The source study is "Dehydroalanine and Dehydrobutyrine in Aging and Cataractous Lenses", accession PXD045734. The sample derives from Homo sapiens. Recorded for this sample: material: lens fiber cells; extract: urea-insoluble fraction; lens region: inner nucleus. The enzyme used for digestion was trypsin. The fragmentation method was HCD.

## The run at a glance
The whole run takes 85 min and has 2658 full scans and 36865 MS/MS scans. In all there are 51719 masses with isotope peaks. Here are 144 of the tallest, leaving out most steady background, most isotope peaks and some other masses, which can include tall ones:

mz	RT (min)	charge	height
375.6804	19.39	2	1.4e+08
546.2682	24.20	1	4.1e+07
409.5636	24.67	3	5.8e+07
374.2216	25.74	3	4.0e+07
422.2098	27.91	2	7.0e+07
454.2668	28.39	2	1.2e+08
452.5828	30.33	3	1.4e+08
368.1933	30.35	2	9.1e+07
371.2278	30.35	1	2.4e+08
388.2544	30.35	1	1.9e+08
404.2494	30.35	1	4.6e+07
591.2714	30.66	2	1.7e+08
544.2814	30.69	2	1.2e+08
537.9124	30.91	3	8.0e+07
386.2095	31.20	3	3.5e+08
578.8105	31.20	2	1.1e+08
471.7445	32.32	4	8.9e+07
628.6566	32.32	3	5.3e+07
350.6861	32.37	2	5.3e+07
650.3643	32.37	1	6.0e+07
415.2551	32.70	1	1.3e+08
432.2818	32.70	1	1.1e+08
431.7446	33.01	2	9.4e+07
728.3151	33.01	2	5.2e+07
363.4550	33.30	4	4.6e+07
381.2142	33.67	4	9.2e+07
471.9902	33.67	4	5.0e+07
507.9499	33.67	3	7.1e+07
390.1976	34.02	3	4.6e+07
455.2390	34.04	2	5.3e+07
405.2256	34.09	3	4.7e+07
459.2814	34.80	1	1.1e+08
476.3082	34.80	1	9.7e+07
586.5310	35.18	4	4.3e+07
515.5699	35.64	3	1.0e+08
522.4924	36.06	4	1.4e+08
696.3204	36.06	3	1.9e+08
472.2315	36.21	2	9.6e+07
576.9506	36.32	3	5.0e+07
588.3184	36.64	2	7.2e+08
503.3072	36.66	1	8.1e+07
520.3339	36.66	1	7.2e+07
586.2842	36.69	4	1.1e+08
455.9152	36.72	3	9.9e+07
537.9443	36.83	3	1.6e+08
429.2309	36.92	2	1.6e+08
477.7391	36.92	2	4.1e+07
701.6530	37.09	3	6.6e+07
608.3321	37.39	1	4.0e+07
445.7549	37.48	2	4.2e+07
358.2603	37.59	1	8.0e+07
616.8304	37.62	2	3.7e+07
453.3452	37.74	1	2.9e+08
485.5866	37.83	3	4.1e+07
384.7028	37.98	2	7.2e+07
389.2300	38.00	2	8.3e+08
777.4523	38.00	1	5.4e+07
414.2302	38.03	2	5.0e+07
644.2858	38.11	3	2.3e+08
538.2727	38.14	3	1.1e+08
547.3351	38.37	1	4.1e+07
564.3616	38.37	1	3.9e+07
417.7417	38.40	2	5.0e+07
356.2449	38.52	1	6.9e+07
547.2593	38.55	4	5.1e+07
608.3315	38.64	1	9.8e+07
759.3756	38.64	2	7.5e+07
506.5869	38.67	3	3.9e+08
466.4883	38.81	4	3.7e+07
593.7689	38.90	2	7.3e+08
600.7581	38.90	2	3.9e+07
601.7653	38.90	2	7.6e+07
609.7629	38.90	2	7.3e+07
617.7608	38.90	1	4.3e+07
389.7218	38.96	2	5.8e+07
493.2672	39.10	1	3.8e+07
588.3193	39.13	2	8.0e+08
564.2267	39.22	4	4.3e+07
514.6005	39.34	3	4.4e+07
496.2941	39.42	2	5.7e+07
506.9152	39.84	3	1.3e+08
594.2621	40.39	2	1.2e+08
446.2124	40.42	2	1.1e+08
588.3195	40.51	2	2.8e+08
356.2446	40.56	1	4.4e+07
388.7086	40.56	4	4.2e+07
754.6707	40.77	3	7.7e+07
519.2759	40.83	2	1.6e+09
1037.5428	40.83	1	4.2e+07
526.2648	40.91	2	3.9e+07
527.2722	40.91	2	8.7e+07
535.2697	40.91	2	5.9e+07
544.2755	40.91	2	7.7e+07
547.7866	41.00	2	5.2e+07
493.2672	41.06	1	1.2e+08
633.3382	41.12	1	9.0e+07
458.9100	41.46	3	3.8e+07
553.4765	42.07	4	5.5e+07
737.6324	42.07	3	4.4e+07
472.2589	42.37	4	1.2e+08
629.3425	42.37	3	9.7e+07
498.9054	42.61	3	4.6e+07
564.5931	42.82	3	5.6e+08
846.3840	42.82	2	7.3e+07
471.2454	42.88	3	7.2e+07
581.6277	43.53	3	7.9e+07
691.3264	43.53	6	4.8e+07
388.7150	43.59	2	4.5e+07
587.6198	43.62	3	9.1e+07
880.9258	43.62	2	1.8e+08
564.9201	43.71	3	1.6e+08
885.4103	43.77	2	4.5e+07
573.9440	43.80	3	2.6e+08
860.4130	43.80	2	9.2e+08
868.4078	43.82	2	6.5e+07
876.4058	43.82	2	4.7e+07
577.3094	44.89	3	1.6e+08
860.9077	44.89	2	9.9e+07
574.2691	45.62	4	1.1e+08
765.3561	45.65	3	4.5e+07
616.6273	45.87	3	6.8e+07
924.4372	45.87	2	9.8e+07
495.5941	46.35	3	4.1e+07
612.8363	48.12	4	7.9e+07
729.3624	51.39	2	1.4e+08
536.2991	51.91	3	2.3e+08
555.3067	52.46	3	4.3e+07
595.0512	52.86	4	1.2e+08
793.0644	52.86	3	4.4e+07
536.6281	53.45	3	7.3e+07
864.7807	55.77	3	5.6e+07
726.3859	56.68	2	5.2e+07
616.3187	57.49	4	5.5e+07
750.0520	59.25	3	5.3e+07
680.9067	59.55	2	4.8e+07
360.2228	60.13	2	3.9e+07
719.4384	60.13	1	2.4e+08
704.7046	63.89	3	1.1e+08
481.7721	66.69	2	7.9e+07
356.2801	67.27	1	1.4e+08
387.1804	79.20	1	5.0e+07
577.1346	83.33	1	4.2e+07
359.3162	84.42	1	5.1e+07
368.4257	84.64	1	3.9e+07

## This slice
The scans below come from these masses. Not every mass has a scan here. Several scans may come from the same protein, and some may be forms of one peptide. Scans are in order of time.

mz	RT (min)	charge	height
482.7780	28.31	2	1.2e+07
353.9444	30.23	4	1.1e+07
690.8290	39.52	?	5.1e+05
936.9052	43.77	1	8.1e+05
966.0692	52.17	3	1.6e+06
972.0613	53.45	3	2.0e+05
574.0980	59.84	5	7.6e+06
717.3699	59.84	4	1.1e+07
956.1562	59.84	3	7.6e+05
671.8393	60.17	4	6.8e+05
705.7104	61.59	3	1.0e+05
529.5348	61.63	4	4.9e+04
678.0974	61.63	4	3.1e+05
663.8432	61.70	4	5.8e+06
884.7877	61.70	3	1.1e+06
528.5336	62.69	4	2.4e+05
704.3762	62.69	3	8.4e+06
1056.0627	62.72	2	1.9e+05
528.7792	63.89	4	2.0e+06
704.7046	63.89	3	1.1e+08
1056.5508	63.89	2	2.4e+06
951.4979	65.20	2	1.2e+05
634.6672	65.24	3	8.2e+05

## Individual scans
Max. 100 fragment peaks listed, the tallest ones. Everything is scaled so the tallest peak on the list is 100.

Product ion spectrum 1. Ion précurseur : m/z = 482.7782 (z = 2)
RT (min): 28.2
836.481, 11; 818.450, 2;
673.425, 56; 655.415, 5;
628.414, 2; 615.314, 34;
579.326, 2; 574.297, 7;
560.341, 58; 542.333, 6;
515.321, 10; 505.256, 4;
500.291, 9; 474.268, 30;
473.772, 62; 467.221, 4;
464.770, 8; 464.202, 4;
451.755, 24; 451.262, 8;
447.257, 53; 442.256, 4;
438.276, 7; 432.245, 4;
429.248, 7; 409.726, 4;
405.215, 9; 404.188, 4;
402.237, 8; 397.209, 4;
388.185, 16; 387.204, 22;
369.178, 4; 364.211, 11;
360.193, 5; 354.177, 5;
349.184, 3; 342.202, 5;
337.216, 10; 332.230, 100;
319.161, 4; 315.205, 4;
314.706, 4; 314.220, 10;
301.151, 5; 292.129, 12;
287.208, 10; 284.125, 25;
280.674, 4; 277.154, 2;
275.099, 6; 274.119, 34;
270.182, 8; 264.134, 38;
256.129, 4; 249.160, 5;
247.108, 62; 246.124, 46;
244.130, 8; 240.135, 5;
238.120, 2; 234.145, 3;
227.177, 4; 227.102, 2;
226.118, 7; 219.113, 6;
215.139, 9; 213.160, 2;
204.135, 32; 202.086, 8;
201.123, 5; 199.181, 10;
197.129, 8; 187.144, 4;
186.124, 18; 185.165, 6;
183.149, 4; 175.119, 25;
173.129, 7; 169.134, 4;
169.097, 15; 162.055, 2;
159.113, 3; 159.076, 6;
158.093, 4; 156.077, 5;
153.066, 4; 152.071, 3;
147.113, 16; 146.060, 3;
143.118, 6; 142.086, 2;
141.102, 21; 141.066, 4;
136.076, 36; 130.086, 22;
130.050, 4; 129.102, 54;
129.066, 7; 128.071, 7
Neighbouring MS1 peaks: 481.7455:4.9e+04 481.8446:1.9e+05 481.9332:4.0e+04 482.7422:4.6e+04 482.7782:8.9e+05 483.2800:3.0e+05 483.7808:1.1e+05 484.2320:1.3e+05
Ion assignments: y(1) (147.113), y(2) (332.230), y(3) (447.257), y(4) (560.341), y(4)++ (280.674), y(5) (673.425), y(5)++ (337.216), y(6) (836.481), b(2) (292.129), b(3) (405.215), b(6)++ (409.726), y(1)-H2O (129.102), y(1)-NH3 (130.086), y(2)-H2O (314.220), y(2)-NH3 (315.205), y(3)-H2O (429.248), y(4)-H2O (542.333), y(5)-H2O (655.415), b(2)-H2O (274.119), b(3)-H2O (387.204), b(3)-NH3 (388.185), b(4)-H2O (500.291), b(5)-H2O (615.314), a(2) (264.134), precursor-H2O++ (473.772), precursor-NH3++ (474.268), internal LL-CO (199.181), internal LL (227.177), internal YL-CO (249.160), internal YL (277.154), internal DK(cam) (301.151), internal LLD (342.202), imm Y (136.076)
Putative peptide: QYLLDK(cam)K (confidence 75%)
Protein: Gamma-crystallin S (CRYGS, P22914), if the peptide is right

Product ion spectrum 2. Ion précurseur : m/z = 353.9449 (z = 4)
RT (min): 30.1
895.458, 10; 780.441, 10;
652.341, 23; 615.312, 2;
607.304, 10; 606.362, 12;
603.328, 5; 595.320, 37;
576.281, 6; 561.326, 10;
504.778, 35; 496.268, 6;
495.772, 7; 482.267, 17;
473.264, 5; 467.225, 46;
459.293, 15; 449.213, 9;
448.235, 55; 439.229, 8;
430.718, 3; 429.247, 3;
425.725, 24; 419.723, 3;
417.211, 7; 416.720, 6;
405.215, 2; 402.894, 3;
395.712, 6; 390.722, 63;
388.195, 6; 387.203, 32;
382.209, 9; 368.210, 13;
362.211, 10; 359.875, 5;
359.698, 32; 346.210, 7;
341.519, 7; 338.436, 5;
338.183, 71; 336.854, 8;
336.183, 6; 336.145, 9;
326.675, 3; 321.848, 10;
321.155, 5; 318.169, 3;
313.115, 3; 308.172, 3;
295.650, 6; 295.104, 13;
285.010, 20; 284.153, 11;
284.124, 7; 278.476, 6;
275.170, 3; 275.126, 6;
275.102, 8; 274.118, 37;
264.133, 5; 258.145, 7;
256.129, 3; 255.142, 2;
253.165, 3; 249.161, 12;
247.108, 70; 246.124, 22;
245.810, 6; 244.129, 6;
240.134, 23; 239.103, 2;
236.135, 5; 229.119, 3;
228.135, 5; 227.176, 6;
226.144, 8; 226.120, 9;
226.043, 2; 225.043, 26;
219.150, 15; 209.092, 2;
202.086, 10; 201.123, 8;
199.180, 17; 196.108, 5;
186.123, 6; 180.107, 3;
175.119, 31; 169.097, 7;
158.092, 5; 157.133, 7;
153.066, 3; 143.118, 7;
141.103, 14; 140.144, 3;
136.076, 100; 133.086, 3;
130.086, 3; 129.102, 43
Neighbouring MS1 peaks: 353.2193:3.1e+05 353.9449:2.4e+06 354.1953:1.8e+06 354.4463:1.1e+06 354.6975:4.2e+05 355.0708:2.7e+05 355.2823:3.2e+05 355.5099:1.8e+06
Ion assignments: y(1) (175.119), y(2) (338.183), y(3) (467.225), y(4) (652.341), y(4)++ (326.675), y(5) (780.441), y(5)++ (390.722), y(6) (895.458), y(6)++ (448.235), y(7)++ (504.778), y(7)+++ (336.854), y(8)++ (561.326), b(3) (405.215), y(1)-NH3 (158.092), y(2)-NH3 (321.155), y(3)-H2O (449.213), y(5)-NH3++ (382.209), y(6)-H2O++ (439.229), y(7)-H2O++ (495.772), y(7)-NH3++ (496.268), b(2)-H2O (274.118), b(2)-NH3 (275.102), b(3)-H2O (387.203), b(5)-H2O (615.312), a(2) (264.133), internal LL-CO (199.180), internal LD-CO (201.123), internal LL (227.176), internal LD (229.119), internal DK (244.129), internal DKK(cam) (429.247), imm Y (136.076)
Putative peptide: QYLLDKK(cam)EYR (confidence 55%); or QYLLDK(cam)KEYR (confidence 20%)
Protein: Gamma-crystallin S (CRYGS, P22914), if the peptide is right

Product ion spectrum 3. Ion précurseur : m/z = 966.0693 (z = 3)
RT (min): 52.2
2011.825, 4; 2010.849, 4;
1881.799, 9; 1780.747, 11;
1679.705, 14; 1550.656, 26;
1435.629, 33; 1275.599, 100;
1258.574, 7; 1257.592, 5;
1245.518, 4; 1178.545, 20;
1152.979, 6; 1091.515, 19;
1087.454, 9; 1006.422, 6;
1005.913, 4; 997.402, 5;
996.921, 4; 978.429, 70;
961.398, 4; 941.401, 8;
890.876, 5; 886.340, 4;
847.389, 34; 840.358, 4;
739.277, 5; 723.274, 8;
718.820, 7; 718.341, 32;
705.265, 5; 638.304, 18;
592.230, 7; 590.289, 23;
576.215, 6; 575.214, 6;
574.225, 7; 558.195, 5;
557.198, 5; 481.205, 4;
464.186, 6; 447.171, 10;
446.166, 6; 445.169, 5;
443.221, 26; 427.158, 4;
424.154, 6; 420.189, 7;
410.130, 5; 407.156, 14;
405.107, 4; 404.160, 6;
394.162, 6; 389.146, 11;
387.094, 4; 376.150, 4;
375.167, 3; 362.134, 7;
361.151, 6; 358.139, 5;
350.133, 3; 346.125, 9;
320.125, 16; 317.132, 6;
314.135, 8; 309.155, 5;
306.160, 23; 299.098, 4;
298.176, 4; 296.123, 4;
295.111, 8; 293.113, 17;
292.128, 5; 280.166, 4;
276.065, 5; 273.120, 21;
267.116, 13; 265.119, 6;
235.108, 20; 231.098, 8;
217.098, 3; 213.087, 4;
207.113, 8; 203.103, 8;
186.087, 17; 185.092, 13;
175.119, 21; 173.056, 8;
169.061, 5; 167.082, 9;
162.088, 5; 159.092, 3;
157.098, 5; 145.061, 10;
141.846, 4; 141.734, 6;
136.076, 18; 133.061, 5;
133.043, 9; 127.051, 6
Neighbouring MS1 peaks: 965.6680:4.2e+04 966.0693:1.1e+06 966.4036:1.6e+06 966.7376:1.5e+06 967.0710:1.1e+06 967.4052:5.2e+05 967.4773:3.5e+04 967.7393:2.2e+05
Ion assignments: y(1) (175.119), y(2) (306.160), y(3) (443.221), y(4) (590.289), y(5) (718.341), y(6) (847.389), y(7) (978.429), y(8) (1091.515), y(9) (1178.545), y(10) (1275.599), y(10)++ (638.304), y(11) (1435.629), y(12) (1550.656), y(13) (1679.705), y(13)++ (840.358), y(14) (1780.747), y(14)++ (890.876), y(15) (1881.799), y(15)++ (941.401), y(16) (2010.849), y(16)++ (1005.913), y(17)++ (1087.454), y(18)++ (1152.979), y(20)++ (1245.518), b(2) (173.056), b(3) (320.125), b(4) (407.156), b(6) (592.230), b(7) (723.274), b(8) (886.340), y(7)-NH3 (961.398), y(7)-NH3++ (481.205), y(10)-H2O (1257.592), y(10)-NH3 (1258.574), y(16)-H2O++ (996.921), y(16)-NH3++ (997.402), b(4)-H2O (389.146), b(5)-H2O (446.166), b(6)-H2O (574.225), b(6)-NH3 (575.214), b(7)-H2O (705.265), a(2) (145.061), a(3) (292.128), internal PS-CO (157.098), internal PS-H2O (167.082), internal PS (185.092), internal GQ (186.087), internal TT (203.103), internal FS-CO (207.113), internal ET-H2O (213.087), internal FS-H2O (217.098), internal ET (231.098), internal FS (235.108), internal YE-CO (265.119), internal MY-CO (267.116), internal SGQ (273.120), internal DC(cam) (276.065), internal PSI-H2O (280.166), internal YE (293.113), internal MY (295.111), internal PSI (298.176), internal TED (346.125), internal DFS (350.133), internal YET-H2O (376.150), internal EDC(cam)-H2O (387.094), internal YET (394.162), internal SGQM (404.160), internal EDC(cam) (405.107), internal FSGQ (420.189), internal MYE (424.154), internal TTED (447.171), imm C(cam) (133.043), imm Y (136.076), y(16)++ M+1 (1006.422)
Putative peptide: GDFSGQMYETTEDC(cam)PSIMEQFHMR (confidence 99%)
Protein: Gamma-crystallin S (CRYGS, P22914)

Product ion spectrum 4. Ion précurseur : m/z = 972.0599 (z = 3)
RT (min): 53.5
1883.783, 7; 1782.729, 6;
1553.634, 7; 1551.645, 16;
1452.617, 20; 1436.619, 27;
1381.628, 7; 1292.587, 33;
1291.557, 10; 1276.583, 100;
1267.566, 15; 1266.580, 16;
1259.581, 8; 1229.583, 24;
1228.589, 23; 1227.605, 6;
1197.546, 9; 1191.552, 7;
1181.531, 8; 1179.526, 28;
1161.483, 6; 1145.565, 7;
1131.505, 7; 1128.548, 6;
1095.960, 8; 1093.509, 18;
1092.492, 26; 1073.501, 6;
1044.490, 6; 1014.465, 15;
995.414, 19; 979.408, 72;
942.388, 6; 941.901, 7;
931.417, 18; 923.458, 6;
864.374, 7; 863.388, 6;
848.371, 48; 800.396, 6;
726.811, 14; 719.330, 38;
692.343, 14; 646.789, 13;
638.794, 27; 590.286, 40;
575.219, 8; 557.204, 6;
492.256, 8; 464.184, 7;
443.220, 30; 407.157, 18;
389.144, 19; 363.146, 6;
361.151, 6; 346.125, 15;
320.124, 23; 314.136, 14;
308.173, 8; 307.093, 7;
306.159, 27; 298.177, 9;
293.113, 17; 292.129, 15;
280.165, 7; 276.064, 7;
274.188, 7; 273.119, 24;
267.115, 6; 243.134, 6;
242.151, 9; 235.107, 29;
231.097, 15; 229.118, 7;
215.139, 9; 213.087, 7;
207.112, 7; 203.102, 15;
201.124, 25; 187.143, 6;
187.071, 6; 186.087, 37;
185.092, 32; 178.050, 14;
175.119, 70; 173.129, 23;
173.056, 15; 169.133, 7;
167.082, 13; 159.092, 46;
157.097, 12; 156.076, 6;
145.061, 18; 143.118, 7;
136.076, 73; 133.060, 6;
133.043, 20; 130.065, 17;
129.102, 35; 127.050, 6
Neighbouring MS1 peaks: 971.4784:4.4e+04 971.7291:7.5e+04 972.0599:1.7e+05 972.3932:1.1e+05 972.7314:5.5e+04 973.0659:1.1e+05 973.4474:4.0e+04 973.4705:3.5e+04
Ion assignments: y(1) (175.119), y(2) (306.159), y(3) (443.220), y(4) (590.286), y(5) (719.330), y(6) (848.371), y(7) (979.408), y(8) (1092.492), y(9) (1179.526), y(10) (1276.583), y(10)++ (638.794), y(11) (1436.619), y(12) (1551.645), y(15)++ (941.901), b(2) (173.056), b(3) (320.124), b(4) (407.157), b(5) (464.184), b(4)-H2O (389.144), a(2) (145.061), a(3) (292.129), internal PS-CO (157.097), internal PS-H2O (167.082), internal SI-CO (173.129), internal PS (185.092), internal GQ (186.087), internal SI (201.124), internal TT (203.102), internal FS-CO (207.112), internal ET-H2O (213.087), internal ET (231.097), internal FS (235.107), internal SGQ (273.119), internal DC(cam) (276.064), internal PSI-H2O (280.165), internal YE (293.113), internal PSI (298.177), internal TED (346.125), imm C(cam) (133.043), imm Y (136.076)
Putative peptide: GDFSGQM(ox)YETTEDC(cam)PSIMEQ(deam)FHMR isolated at M+1 (confidence 85%)
Protein: Gamma-crystallin S (CRYGS, P22914)

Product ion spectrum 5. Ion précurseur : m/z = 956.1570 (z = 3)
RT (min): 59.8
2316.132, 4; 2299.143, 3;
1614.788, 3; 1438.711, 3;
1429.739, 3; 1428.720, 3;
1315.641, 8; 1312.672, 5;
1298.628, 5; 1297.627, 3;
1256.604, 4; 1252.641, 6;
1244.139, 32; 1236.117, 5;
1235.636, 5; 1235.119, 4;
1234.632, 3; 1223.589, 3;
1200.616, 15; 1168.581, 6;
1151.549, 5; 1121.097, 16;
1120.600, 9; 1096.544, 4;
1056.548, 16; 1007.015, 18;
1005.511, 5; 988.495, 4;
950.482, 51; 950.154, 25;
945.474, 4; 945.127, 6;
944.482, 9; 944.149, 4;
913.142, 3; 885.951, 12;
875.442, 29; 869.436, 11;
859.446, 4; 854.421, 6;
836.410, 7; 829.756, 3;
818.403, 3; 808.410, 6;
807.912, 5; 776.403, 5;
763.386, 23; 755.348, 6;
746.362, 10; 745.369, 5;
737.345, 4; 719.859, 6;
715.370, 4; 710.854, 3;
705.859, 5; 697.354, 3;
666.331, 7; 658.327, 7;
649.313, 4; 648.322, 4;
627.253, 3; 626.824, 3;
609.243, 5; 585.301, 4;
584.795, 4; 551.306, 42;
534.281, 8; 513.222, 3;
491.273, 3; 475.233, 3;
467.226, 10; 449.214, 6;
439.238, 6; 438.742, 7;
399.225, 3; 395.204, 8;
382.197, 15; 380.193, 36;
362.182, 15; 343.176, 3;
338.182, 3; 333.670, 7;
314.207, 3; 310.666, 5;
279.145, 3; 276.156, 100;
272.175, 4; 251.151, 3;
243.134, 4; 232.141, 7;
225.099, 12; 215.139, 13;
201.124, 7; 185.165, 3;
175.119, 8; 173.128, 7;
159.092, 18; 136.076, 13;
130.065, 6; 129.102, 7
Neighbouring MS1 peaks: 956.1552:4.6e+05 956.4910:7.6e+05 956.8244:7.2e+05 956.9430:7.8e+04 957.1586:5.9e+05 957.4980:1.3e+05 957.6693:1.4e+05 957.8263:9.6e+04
Ion assignments: y(1) (175.119), y(2) (232.141), y(4) (551.306), y(4)++ (276.156), y(5) (666.331), y(5)++ (333.670), y(6) (763.386), y(6)++ (382.197), y(7)++ (438.742), y(8) (1005.511), y(9) (1168.581), y(9)++ (584.795), y(10) (1315.641), y(10)++ (658.327), y(11) (1428.720), y(12) (1614.788), y(12)++ (807.912), y(14)++ (885.951), y(15)++ (950.482), y(16)++ (1007.015), y(17)++ (1056.548), y(18)++ (1120.600), y(19)++ (1200.616), y(20)++ (1244.139), y(20)+++ (829.756), y(21)++ (1312.672), y(21)+++ (875.442), y(22)+++ (913.142), b(2) (243.134), b(3) (380.193), b(4) (467.226), b(5) (627.253), b(6) (755.348), b(7) (854.421), b(9) (1096.544), b(11) (1252.641), b(11)++ (626.824), b(12) (1438.711), b(12)++ (719.859), b(13)++ (776.403), b(19) (2316.132), y(4)-NH3 (534.281), y(5)-NH3 (649.313), y(6)-NH3 (746.362), y(7)-NH3 (859.446), y(8)-NH3 (988.495), y(9)-NH3 (1151.549), y(10)-H2O (1297.627), y(10)-NH3 (1298.628), y(11)-H2O++ (705.859), y(20)-H2O++ (1235.119), b(3)-H2O (362.182), b(4)-H2O (449.214), b(5)-H2O (609.243), b(6)-H2O (737.345), b(7)-H2O (836.410), b(11)-H2O (1234.632), b(12)-H2O++ (710.854), b(19)-NH3 (2299.143), a(2) (215.139), precursor-H2O+++ (950.154), internal HS (225.099), internal IH (251.151), internal IHS (338.182), internal GVW (343.176), internal VLEG (399.225), internal SC(cam)KV (475.233), internal HSC(cam)K (513.222), imm Y (136.076), imm W (159.092), y(9)++ M+1 (585.301), y(12)++ M+1 (808.410), y(18)++ M+1 (1121.097)
Putative peptide: EIHSC(cam)KVLEGVWIFYELPN(deam)YRGR (confidence 99%)
Protein: Gamma-crystallin S (CRYGS, P22914)

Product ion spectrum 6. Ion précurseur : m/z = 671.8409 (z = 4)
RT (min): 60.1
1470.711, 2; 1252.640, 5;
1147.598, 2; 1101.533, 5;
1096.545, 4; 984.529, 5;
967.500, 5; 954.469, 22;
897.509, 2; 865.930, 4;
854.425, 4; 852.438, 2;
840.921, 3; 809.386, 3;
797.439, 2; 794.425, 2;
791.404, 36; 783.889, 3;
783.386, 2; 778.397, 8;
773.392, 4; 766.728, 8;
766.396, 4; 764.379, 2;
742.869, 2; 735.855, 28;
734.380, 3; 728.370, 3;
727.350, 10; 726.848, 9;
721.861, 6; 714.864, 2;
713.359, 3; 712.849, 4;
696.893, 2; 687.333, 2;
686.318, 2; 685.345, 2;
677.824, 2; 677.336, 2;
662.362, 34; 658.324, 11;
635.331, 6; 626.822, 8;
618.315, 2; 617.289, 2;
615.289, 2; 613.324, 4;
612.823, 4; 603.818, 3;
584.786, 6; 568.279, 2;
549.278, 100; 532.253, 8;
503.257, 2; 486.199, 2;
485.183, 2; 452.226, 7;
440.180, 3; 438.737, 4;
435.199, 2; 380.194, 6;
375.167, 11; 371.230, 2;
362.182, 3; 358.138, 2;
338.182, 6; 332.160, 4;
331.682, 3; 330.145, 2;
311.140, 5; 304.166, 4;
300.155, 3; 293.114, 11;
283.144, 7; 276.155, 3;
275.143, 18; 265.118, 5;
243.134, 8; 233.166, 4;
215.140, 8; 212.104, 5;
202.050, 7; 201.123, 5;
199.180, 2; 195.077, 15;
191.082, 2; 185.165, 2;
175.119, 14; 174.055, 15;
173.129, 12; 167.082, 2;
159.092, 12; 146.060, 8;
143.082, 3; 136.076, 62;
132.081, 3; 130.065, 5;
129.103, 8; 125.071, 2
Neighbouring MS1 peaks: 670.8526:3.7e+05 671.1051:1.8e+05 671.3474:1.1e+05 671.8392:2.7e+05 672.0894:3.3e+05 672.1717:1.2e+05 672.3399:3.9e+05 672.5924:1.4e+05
Against scan 5, this peptide measures about 182.11 Da lighter. The peaks in common include scan 5's b(2), b(3), b(7), b(9), b(11), b(11)++ and y(1). Shifted by that mass, divided by the ion's charge: scan 5's y(22)+++ to 852.438 (y(20)+++ here).
Ion assignments: y(1) (175.119), y(2) (338.182), y(3) (452.226), y(4) (549.278), y(4)++ (275.143), y(5) (662.362), y(5)++ (331.682), y(6) (791.404), y(7) (954.469), y(8) (1101.533), y(20)+++ (852.438), b(2) (243.134), b(3) (380.194), b(7) (854.425), b(8) (967.500), b(9) (1096.545), b(11) (1252.640), b(11)++ (626.822), b(12) (1470.711), b(12)++ (735.855), b(14)++ (865.930), y(3)-NH3 (435.199), y(4)-NH3 (532.253), y(6)-H2O (773.392), b(3)-H2O (362.182), b(10)-H2O++ (568.279), b(11)-NH3++ (618.315), b(12)-H2O++ (726.848), b(12)-NH3++ (727.350), b(13)-H2O++ (783.386), b(13)-NH3++ (783.889), a(2) (215.140), internal PN (212.104), internal YE-CO (265.118), internal FY-CO (283.144), internal YE (293.114), internal LEG (300.155), internal W(diox)I-CO (304.166), internal FY (311.140), internal W(diox)I (332.160), internal GVW(diox) (375.167), internal FYE (440.180), imm Y (136.076), imm W (159.092)
Putative peptide: EIHSC(cam)KVLEGVW(diox)IFYELPNYR (confidence 90%)
Protein: Gamma-crystallin S (CRYGS, P22914)

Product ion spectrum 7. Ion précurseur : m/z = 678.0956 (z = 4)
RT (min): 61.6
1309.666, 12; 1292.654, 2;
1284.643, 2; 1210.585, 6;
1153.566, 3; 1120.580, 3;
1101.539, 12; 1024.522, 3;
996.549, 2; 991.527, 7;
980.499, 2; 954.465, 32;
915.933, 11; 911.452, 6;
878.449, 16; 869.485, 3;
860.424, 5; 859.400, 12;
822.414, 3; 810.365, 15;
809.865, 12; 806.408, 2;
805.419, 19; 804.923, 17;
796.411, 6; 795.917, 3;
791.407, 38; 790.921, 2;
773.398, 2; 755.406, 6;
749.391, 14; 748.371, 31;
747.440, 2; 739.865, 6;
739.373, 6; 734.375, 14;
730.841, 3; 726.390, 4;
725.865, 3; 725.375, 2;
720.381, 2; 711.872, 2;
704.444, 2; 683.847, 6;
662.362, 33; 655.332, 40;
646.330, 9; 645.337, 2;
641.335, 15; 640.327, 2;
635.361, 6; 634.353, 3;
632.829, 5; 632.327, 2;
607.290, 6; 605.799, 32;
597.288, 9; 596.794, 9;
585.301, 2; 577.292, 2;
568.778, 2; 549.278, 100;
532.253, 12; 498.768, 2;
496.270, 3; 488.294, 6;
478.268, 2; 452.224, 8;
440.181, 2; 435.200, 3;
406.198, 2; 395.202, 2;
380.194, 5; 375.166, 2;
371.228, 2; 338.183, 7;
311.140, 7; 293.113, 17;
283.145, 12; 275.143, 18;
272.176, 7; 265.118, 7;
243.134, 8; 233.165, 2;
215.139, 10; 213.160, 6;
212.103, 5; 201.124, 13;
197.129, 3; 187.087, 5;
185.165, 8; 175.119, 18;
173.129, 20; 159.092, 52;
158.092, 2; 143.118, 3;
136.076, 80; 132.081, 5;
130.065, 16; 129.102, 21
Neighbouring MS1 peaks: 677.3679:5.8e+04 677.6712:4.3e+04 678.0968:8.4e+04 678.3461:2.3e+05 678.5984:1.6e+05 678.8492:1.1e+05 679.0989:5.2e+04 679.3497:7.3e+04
Relative to scan 6, this peptide measures about 25.02 Da heavier. The peaks in common include scan 6's y(2), y(3), y(4), y(4)++, y(5), y(6), y(7) and y(8). Shifted by that mass, divided by the ion's charge: that scan's b(12)++ to 748.371, b(14)++ to 878.449.
Ion assignments: y(1) (175.119), y(2) (338.183), y(3) (452.224), y(4) (549.278), y(4)++ (275.143), y(5) (662.362), y(6) (791.407), y(7) (954.465), y(8) (1101.539), b(2) (243.134), b(3) (380.194), b(7) (911.452), b(8) (1024.522), b(9) (1153.566), b(9)++ (577.292), b(10) (1210.585), b(10)++ (605.799), b(11) (1309.666), b(11)++ (655.332), b(12)++ (748.371), b(13)++ (804.923), b(14)++ (878.449), b(15)+++ (640.327), y(1)-NH3 (158.092), y(3)-NH3 (435.200), y(4)-NH3 (532.253), y(5)-NH3 (645.337), y(6)-H2O (773.398), b(9)-NH3++ (568.778), b(10)-H2O++ (596.794), b(10)-NH3++ (597.288), b(11)-H2O++ (646.330), b(12)-H2O++ (739.373), b(12)-NH3++ (739.865), b(13)-H2O++ (795.917), b(13)-NH3++ (796.411), a(2) (215.139), internal VL-CO (185.165), internal PN (212.103), internal VL (213.160), internal YE-CO (265.118), internal FY-CO (283.145), internal YE (293.113), internal FY (311.140), internal PNY (375.166), internal YEL (406.198), internal FYE (440.181), imm Y (136.076), imm W (159.092), b(13)++ M+1 (805.419)
Putative peptide: EIHSC(cam)K(cam)VLEGVWIFYELPNYR (confidence 65%)
Protein: Gamma-crystallin S (CRYGS, P22914), if the peptide is right

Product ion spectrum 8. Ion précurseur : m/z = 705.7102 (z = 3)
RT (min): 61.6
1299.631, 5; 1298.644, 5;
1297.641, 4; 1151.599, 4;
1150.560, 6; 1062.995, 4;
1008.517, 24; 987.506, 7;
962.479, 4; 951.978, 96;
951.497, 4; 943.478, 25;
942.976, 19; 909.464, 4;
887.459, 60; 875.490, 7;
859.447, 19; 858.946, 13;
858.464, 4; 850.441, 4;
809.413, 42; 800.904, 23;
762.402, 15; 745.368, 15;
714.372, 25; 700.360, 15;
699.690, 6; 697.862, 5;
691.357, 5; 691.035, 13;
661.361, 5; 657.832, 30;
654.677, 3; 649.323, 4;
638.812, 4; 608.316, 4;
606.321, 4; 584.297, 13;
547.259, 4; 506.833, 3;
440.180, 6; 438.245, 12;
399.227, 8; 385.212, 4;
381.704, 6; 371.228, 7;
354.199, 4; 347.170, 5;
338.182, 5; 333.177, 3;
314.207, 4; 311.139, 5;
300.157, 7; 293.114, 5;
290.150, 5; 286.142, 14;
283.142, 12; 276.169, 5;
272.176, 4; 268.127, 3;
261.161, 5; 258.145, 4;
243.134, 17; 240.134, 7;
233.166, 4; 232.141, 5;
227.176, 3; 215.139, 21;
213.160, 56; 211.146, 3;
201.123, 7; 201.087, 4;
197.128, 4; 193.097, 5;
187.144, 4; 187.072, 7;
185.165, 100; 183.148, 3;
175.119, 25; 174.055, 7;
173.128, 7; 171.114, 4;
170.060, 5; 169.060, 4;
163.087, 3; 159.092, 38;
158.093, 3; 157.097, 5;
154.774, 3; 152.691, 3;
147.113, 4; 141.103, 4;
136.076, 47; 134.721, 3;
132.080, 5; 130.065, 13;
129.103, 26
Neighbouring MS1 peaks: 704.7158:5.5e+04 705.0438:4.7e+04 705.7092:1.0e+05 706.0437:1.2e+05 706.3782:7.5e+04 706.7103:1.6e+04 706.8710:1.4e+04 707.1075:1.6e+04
Ion assignments: y(1) (175.119), y(2) (232.141), y(5)++ (333.177), y(6) (762.402), y(6)++ (381.704), y(7) (875.490), y(7)++ (438.245), y(9)++ (584.297), y(10)++ (657.832), y(11)++ (714.372), y(12)++ (809.413), y(13)++ (858.946), y(14)++ (887.459), y(15)++ (951.978), y(16)++ (1008.517), b(2) (213.160), b(4) (399.227), y(1)-NH3 (158.093), y(6)-NH3 (745.368), y(7)-NH3 (858.464), y(8)-NH3 (987.506), y(9)-NH3 (1150.560), y(10)-NH3 (1297.641), y(10)-NH3++ (649.323), y(12)-NH3++ (800.904), y(13)-NH3++ (850.441), y(15)-H2O++ (942.976), b(16)-NH3++ (962.479), a(2) (185.165), a(3) (314.207), a(4) (371.228), internal GV-CO (129.103), internal GV (157.097), internal EG-H2O (169.060), internal LP-CO (183.148), internal EG (187.072), internal LP (211.146), internal LE-CO (215.139), internal IF-CO (233.166), internal LE (243.134), internal IF (261.161), internal FY-CO (283.142), internal EGV (286.142), internal VW(kyn) (290.150), internal YE (293.114), internal LEG (300.157), internal FY (311.139), internal GVW(kyn) (347.170), internal FYE (440.180), imm Y (136.076), imm W (159.092), y(13)++ M+1 (859.447), y(15)-H2O++ M+1 (943.478), y(10)-NH3 M+1 (1298.644)
Putative peptide: VLEGVW(kyn)IFYELPNYRGR (confidence 90%)
Protein: Gamma-crystallin S (CRYGS, P22914)

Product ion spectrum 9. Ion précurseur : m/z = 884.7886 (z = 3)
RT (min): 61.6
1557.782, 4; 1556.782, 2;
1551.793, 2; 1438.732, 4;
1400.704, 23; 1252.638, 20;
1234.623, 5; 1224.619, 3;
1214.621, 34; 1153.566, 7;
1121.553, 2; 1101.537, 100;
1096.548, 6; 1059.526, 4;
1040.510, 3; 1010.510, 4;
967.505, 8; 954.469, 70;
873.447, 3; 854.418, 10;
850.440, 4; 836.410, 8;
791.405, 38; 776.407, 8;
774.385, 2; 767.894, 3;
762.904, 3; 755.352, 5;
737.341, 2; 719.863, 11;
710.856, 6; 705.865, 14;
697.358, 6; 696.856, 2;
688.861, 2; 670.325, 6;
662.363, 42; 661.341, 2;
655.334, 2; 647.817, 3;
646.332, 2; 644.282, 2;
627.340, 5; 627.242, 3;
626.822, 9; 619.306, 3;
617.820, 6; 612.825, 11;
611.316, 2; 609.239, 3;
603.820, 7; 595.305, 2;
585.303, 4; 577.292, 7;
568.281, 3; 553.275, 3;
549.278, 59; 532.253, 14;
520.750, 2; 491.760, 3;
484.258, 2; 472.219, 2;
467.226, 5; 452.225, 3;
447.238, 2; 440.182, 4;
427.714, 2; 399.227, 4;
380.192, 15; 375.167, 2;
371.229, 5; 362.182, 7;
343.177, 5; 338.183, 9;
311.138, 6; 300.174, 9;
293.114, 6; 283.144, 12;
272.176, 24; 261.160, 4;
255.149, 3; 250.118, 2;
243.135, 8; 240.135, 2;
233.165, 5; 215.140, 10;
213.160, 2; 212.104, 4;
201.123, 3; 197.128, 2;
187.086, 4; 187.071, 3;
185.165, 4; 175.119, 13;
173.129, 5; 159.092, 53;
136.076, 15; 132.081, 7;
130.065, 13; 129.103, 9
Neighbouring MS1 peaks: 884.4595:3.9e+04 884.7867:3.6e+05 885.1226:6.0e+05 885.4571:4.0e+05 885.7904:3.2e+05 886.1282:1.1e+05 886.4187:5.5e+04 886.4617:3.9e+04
Compared with scan 6, the neutral mass is about 31.99 Da lighter. The peaks in common include scan 6's y(1), y(2), y(3), y(4), y(5), y(6), y(7) and y(8). Shifted by that mass, divided by the ion's charge: scan 6's b(12)++ to 719.863.
Ion assignments: y(1) (175.119), y(2) (338.183), y(3) (452.225), y(4) (549.278), y(5) (662.363), y(6) (791.405), y(7) (954.469), y(8) (1101.537), y(9) (1214.621), y(10) (1400.704), y(12) (1556.782), b(2) (243.135), b(3) (380.192), b(4) (467.226), b(6) (755.352), b(7) (854.418), b(7)++ (427.714), b(8) (967.505), b(8)++ (484.258), b(9) (1096.548), b(10) (1153.566), b(10)++ (577.292), b(11) (1252.638), b(11)++ (626.822), b(12)++ (719.863), b(13) (1551.793), b(13)++ (776.407), y(4)-NH3 (532.253), y(6)-NH3 (774.385), b(3)-H2O (362.182), b(6)-H2O (737.341), b(7)-H2O (836.410), b(10)-H2O++ (568.281), b(11)-H2O (1234.623), b(11)-H2O++ (617.820), b(12)-H2O++ (710.856), b(13)-NH3++ (767.894), a(2) (215.140), internal VL-CO (185.165), internal EG (187.071), internal PN (212.104), internal VL (213.160), internal IF-CO (233.165), internal IF (261.160), internal FY-CO (283.144), internal YE (293.114), internal FY (311.138), internal GVW (343.177), internal PNY (375.167), internal VLEG (399.227), internal FYE (440.182), internal WIF (447.238), internal EGVW (472.219), imm Y (136.076), imm W (159.092)
Putative peptide: EIHSC(cam)KVLEGVWIFYELPNYR (confidence 99%)
Protein: Gamma-crystallin S (CRYGS, P22914)

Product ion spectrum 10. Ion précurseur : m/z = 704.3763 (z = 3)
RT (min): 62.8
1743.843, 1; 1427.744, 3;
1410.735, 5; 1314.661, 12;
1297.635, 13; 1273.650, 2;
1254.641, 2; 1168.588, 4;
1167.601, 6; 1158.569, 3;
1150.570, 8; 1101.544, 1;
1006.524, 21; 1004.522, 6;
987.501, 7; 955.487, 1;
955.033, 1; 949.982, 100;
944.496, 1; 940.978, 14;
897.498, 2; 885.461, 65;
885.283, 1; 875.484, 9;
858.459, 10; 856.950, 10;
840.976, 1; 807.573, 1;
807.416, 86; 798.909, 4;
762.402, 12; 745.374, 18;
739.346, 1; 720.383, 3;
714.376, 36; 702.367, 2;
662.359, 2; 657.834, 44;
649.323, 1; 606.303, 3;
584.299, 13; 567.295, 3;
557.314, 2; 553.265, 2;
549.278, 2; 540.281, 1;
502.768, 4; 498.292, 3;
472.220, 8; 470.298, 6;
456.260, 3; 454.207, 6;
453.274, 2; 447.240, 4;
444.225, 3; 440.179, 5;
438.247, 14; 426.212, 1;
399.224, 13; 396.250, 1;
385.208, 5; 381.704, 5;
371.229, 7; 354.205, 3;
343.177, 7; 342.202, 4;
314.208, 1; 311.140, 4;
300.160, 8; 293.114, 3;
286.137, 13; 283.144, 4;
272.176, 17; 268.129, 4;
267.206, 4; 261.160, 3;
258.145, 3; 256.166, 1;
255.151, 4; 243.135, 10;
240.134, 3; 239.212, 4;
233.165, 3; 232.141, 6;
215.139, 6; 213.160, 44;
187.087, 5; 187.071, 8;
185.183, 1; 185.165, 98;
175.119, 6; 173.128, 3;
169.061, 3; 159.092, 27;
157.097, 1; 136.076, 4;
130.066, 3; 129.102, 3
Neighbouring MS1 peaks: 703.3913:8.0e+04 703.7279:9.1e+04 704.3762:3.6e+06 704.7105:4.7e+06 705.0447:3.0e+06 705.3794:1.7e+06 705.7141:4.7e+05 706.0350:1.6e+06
Relative to scan 8, the neutral mass is about 4.00 Da lighter. Shared peaks include scan 8's y(2), y(6), y(6)++, y(7), y(7)++, y(9)++, y(10)++ and y(11)++. Moved by the same mass, divided by the ion's charge: that scan's y(12)++ to 807.416, y(13)++ to 856.950, y(14)++ to 885.461, y(15)++ to 949.982, y(16)++ to 1006.524.
Ion assignments: y(1) (175.119), y(2) (232.141), y(6) (762.402), y(6)++ (381.704), y(7) (875.484), y(7)++ (438.247), y(8) (1004.522), y(8)++ (502.768), y(9) (1167.601), y(9)++ (584.299), y(10) (1314.661), y(10)++ (657.834), y(11) (1427.744), y(11)++ (714.376), y(12)++ (807.416), y(13)++ (856.950), y(14)++ (885.461), y(15)++ (949.982), y(16)++ (1006.524), b(2) (213.160), b(3) (342.202), b(4) (399.224), b(5) (498.292), y(6)-NH3 (745.374), y(7)-NH3 (858.459), y(8)-NH3 (987.501), y(9)-NH3 (1150.570), y(10)-NH3 (1297.635), y(10)-NH3++ (649.323), y(12)-NH3++ (798.909), y(15)-H2O++ (940.978), a(2) (185.165), a(3) (314.208), a(4) (371.229), a(5) (470.298), internal GV-CO (129.102), internal GV (157.097), internal EG-H2O (169.061), internal EG (187.071), internal LE-CO (215.139), internal IF-CO (233.165), internal LE (243.135), internal IF (261.160), internal EGV-H2O (268.129), internal FY-CO (283.144), internal EGV (286.137), internal YE (293.114), internal FY (311.140), internal GVW (343.177), internal FYE (440.179), internal WIF (447.240), internal GVWI (456.260), internal EGVW (472.220), internal IFYE (553.265), imm Y (136.076), imm W (159.092)
Putative peptide: VLEGVWIFYELPNYRGR (confidence 99%)
Protein: Gamma-crystallin S (CRYGS, P22914)

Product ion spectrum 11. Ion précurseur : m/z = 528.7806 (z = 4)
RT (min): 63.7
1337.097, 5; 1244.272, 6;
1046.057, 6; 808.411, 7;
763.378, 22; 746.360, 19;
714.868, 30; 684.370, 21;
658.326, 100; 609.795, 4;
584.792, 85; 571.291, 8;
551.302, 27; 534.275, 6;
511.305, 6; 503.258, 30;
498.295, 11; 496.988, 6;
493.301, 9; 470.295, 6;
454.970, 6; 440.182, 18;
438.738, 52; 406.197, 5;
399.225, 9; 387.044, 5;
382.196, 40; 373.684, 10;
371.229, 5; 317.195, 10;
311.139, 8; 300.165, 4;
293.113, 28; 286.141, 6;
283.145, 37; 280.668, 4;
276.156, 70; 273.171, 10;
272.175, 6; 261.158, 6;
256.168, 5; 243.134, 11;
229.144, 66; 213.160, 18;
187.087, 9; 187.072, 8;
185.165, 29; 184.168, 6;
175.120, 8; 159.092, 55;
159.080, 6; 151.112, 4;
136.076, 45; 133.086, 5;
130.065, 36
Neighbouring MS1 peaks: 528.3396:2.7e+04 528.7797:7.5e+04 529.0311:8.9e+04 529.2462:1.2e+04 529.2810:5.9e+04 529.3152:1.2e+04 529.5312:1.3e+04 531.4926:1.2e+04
Relative to scan 10, the neutral mass is about 0.99 Da heavier. Recurring here: that scan's b(2), b(4), b(5) and y(1). Shifted by that mass, divided by the ion's charge: that scan's y(6) to 763.378, y(6)++ to 382.196, y(7)++ to 438.738, y(8)++ to 503.258, y(9)++ to 584.792.
Ion assignments: y(1) (175.120), y(4) (551.302), y(4)++ (276.156), y(6) (763.378), y(6)++ (382.196), y(7)++ (438.738), y(8)++ (503.258), y(9)++ (584.792), y(10)++ (658.326), y(11)++ (714.868), b(2) (213.160), b(4) (399.225), b(5) (498.295), b(6) (684.370), y(4)-NH3 (534.275), y(6)-NH3 (746.360), y(6)-NH3++ (373.684), a(2) (185.165), a(4) (371.229), a(5) (470.295), internal EG (187.072), internal LE (243.134), internal IF (261.158), internal FY-CO (283.145), internal EGV (286.141), internal YE (293.113), internal FY (311.139), internal YEL (406.197), internal FYE (440.182), imm Y (136.076), imm W (159.092)
Putative peptide: VLEGVWIFYELPN(deam)YRGR (confidence 99%)
Protein: Gamma-crystallin S (CRYGS, P22914)

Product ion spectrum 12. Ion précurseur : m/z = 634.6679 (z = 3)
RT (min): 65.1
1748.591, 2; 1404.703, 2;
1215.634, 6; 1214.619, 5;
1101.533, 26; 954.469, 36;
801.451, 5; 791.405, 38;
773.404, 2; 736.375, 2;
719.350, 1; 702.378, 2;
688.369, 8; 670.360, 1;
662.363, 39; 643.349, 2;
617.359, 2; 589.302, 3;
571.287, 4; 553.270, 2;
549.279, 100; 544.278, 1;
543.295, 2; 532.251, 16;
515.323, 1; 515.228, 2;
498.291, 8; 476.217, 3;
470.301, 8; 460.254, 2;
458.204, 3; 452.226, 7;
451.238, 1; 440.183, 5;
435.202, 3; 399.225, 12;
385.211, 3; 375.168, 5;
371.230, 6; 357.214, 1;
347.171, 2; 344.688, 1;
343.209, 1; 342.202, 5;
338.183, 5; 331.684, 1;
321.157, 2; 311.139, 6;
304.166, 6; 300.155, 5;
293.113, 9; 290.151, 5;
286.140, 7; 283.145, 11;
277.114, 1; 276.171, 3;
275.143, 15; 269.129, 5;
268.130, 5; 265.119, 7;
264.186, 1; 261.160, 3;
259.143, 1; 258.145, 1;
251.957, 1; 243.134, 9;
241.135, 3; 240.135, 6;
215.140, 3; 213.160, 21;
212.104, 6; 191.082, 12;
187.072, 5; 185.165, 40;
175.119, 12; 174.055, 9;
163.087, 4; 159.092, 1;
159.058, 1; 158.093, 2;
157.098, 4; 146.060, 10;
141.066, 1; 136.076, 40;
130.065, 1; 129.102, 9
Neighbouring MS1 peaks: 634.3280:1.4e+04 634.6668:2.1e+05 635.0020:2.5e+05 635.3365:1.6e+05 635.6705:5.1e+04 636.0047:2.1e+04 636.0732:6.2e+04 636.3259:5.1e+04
Relative to scan 8, this peptide measures about 213.13 Da lighter. The peaks in common include that scan's b(2), b(4) and y(1). Moved by the same mass, divided by the ion's charge: that scan's y(6) to 549.279 (y(4) here), y(6)++ to 275.143 (y(4)++ here), y(7) to 662.363 (y(5) here), y(7)++ to 331.684 (y(5)++ here).
Ion assignments: y(1) (175.119), y(2) (338.183), y(3) (452.226), y(4) (549.279), y(4)++ (275.143), y(5) (662.363), y(5)++ (331.684), y(6) (791.405), y(7) (954.469), y(8) (1101.533), y(9) (1214.619), y(10) (1404.703), b(2) (213.160), b(3) (342.202), b(4) (399.225), b(5) (498.291), b(6) (688.369), b(7) (801.451), y(1)-NH3 (158.093), y(2)-NH3 (321.157), y(3)-NH3 (435.202), y(4)-NH3 (532.251), b(6)-H2O (670.360), a(2) (185.165), a(4) (371.230), a(5) (470.301), internal GV-CO (129.102), internal GV (157.098), internal EG (187.072), internal PN (212.104), internal LE-CO (215.140), internal LE (243.134), internal IF (261.160), internal YE-CO (265.119), internal EGV-H2O (268.130), internal W(kyn)I-CO (276.171), internal FY-CO (283.145), internal EGV (286.140), internal VW(kyn) (290.151), internal YE (293.113), internal LEG (300.155), internal W(kyn)I (304.166), internal FY (311.139), internal GVW(kyn) (347.171), internal PNY (375.168), internal FYE (440.183), internal W(kyn)IF (451.238), internal GVW(kyn)I (460.254), internal EGVW(kyn) (476.217), internal IFYE (553.270), imm Y (136.076), imm W (159.092)
Putative peptide: VLEGVW(kyn)IFYELPNYR (confidence 90%)
Protein: Gamma-crystallin S (CRYGS, P22914)

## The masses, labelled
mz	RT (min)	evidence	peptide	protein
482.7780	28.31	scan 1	QYLLDK(cam)K (uncertain)	CRYGS, if the peptide is right
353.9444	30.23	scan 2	QYLLDKK(cam)EYR (uncertain)	CRYGS, if the peptide is right
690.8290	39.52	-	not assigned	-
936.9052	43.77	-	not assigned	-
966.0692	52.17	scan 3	GDFSGQMYETTEDC(cam)PSIMEQFHMR	CRYGS
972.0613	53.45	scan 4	GDFSGQM(ox)YETTEDC(cam)PSIMEQ(deam)FHMR isolated at M+1	CRYGS
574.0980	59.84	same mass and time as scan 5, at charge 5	EIHSC(cam)KVLEGVWIFYELPN(deam)YRGR	CRYGS
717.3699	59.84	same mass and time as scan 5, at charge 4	EIHSC(cam)KVLEGVWIFYELPN(deam)YRGR	CRYGS
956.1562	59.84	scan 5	EIHSC(cam)KVLEGVWIFYELPN(deam)YRGR	CRYGS
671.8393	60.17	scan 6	EIHSC(cam)KVLEGVW(diox)IFYELPNYR	CRYGS
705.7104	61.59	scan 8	VLEGVW(kyn)IFYELPNYRGR	CRYGS
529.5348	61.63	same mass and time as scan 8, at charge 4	VLEGVW(kyn)IFYELPNYRGR	CRYGS
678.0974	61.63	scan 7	EIHSC(cam)K(cam)VLEGVWIFYELPNYR (uncertain)	CRYGS, if the peptide is right
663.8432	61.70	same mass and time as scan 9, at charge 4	EIHSC(cam)KVLEGVWIFYELPNYR	CRYGS
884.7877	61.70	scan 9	EIHSC(cam)KVLEGVWIFYELPNYR	CRYGS
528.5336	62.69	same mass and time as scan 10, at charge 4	VLEGVWIFYELPNYRGR	CRYGS
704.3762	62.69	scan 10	VLEGVWIFYELPNYRGR	CRYGS
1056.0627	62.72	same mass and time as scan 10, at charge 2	VLEGVWIFYELPNYRGR	CRYGS
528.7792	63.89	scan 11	VLEGVWIFYELPN(deam)YRGR	CRYGS
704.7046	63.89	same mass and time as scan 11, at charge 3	VLEGVWIFYELPN(deam)YRGR	CRYGS
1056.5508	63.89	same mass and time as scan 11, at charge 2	VLEGVWIFYELPN(deam)YRGR	CRYGS
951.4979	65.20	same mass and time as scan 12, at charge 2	VLEGVW(kyn)IFYELPNYR	CRYGS
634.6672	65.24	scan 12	VLEGVW(kyn)IFYELPNYR	CRYGS

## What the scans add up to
- Scans 3, 4, 5, 6, 8, 9, 10, 11 and 12: 5 peptides of Gamma-crystallin S (CRYGS, P22914). These scans cover residues 102-148 of its 178 residues. Scans 1, 2 and 7 may belong here too.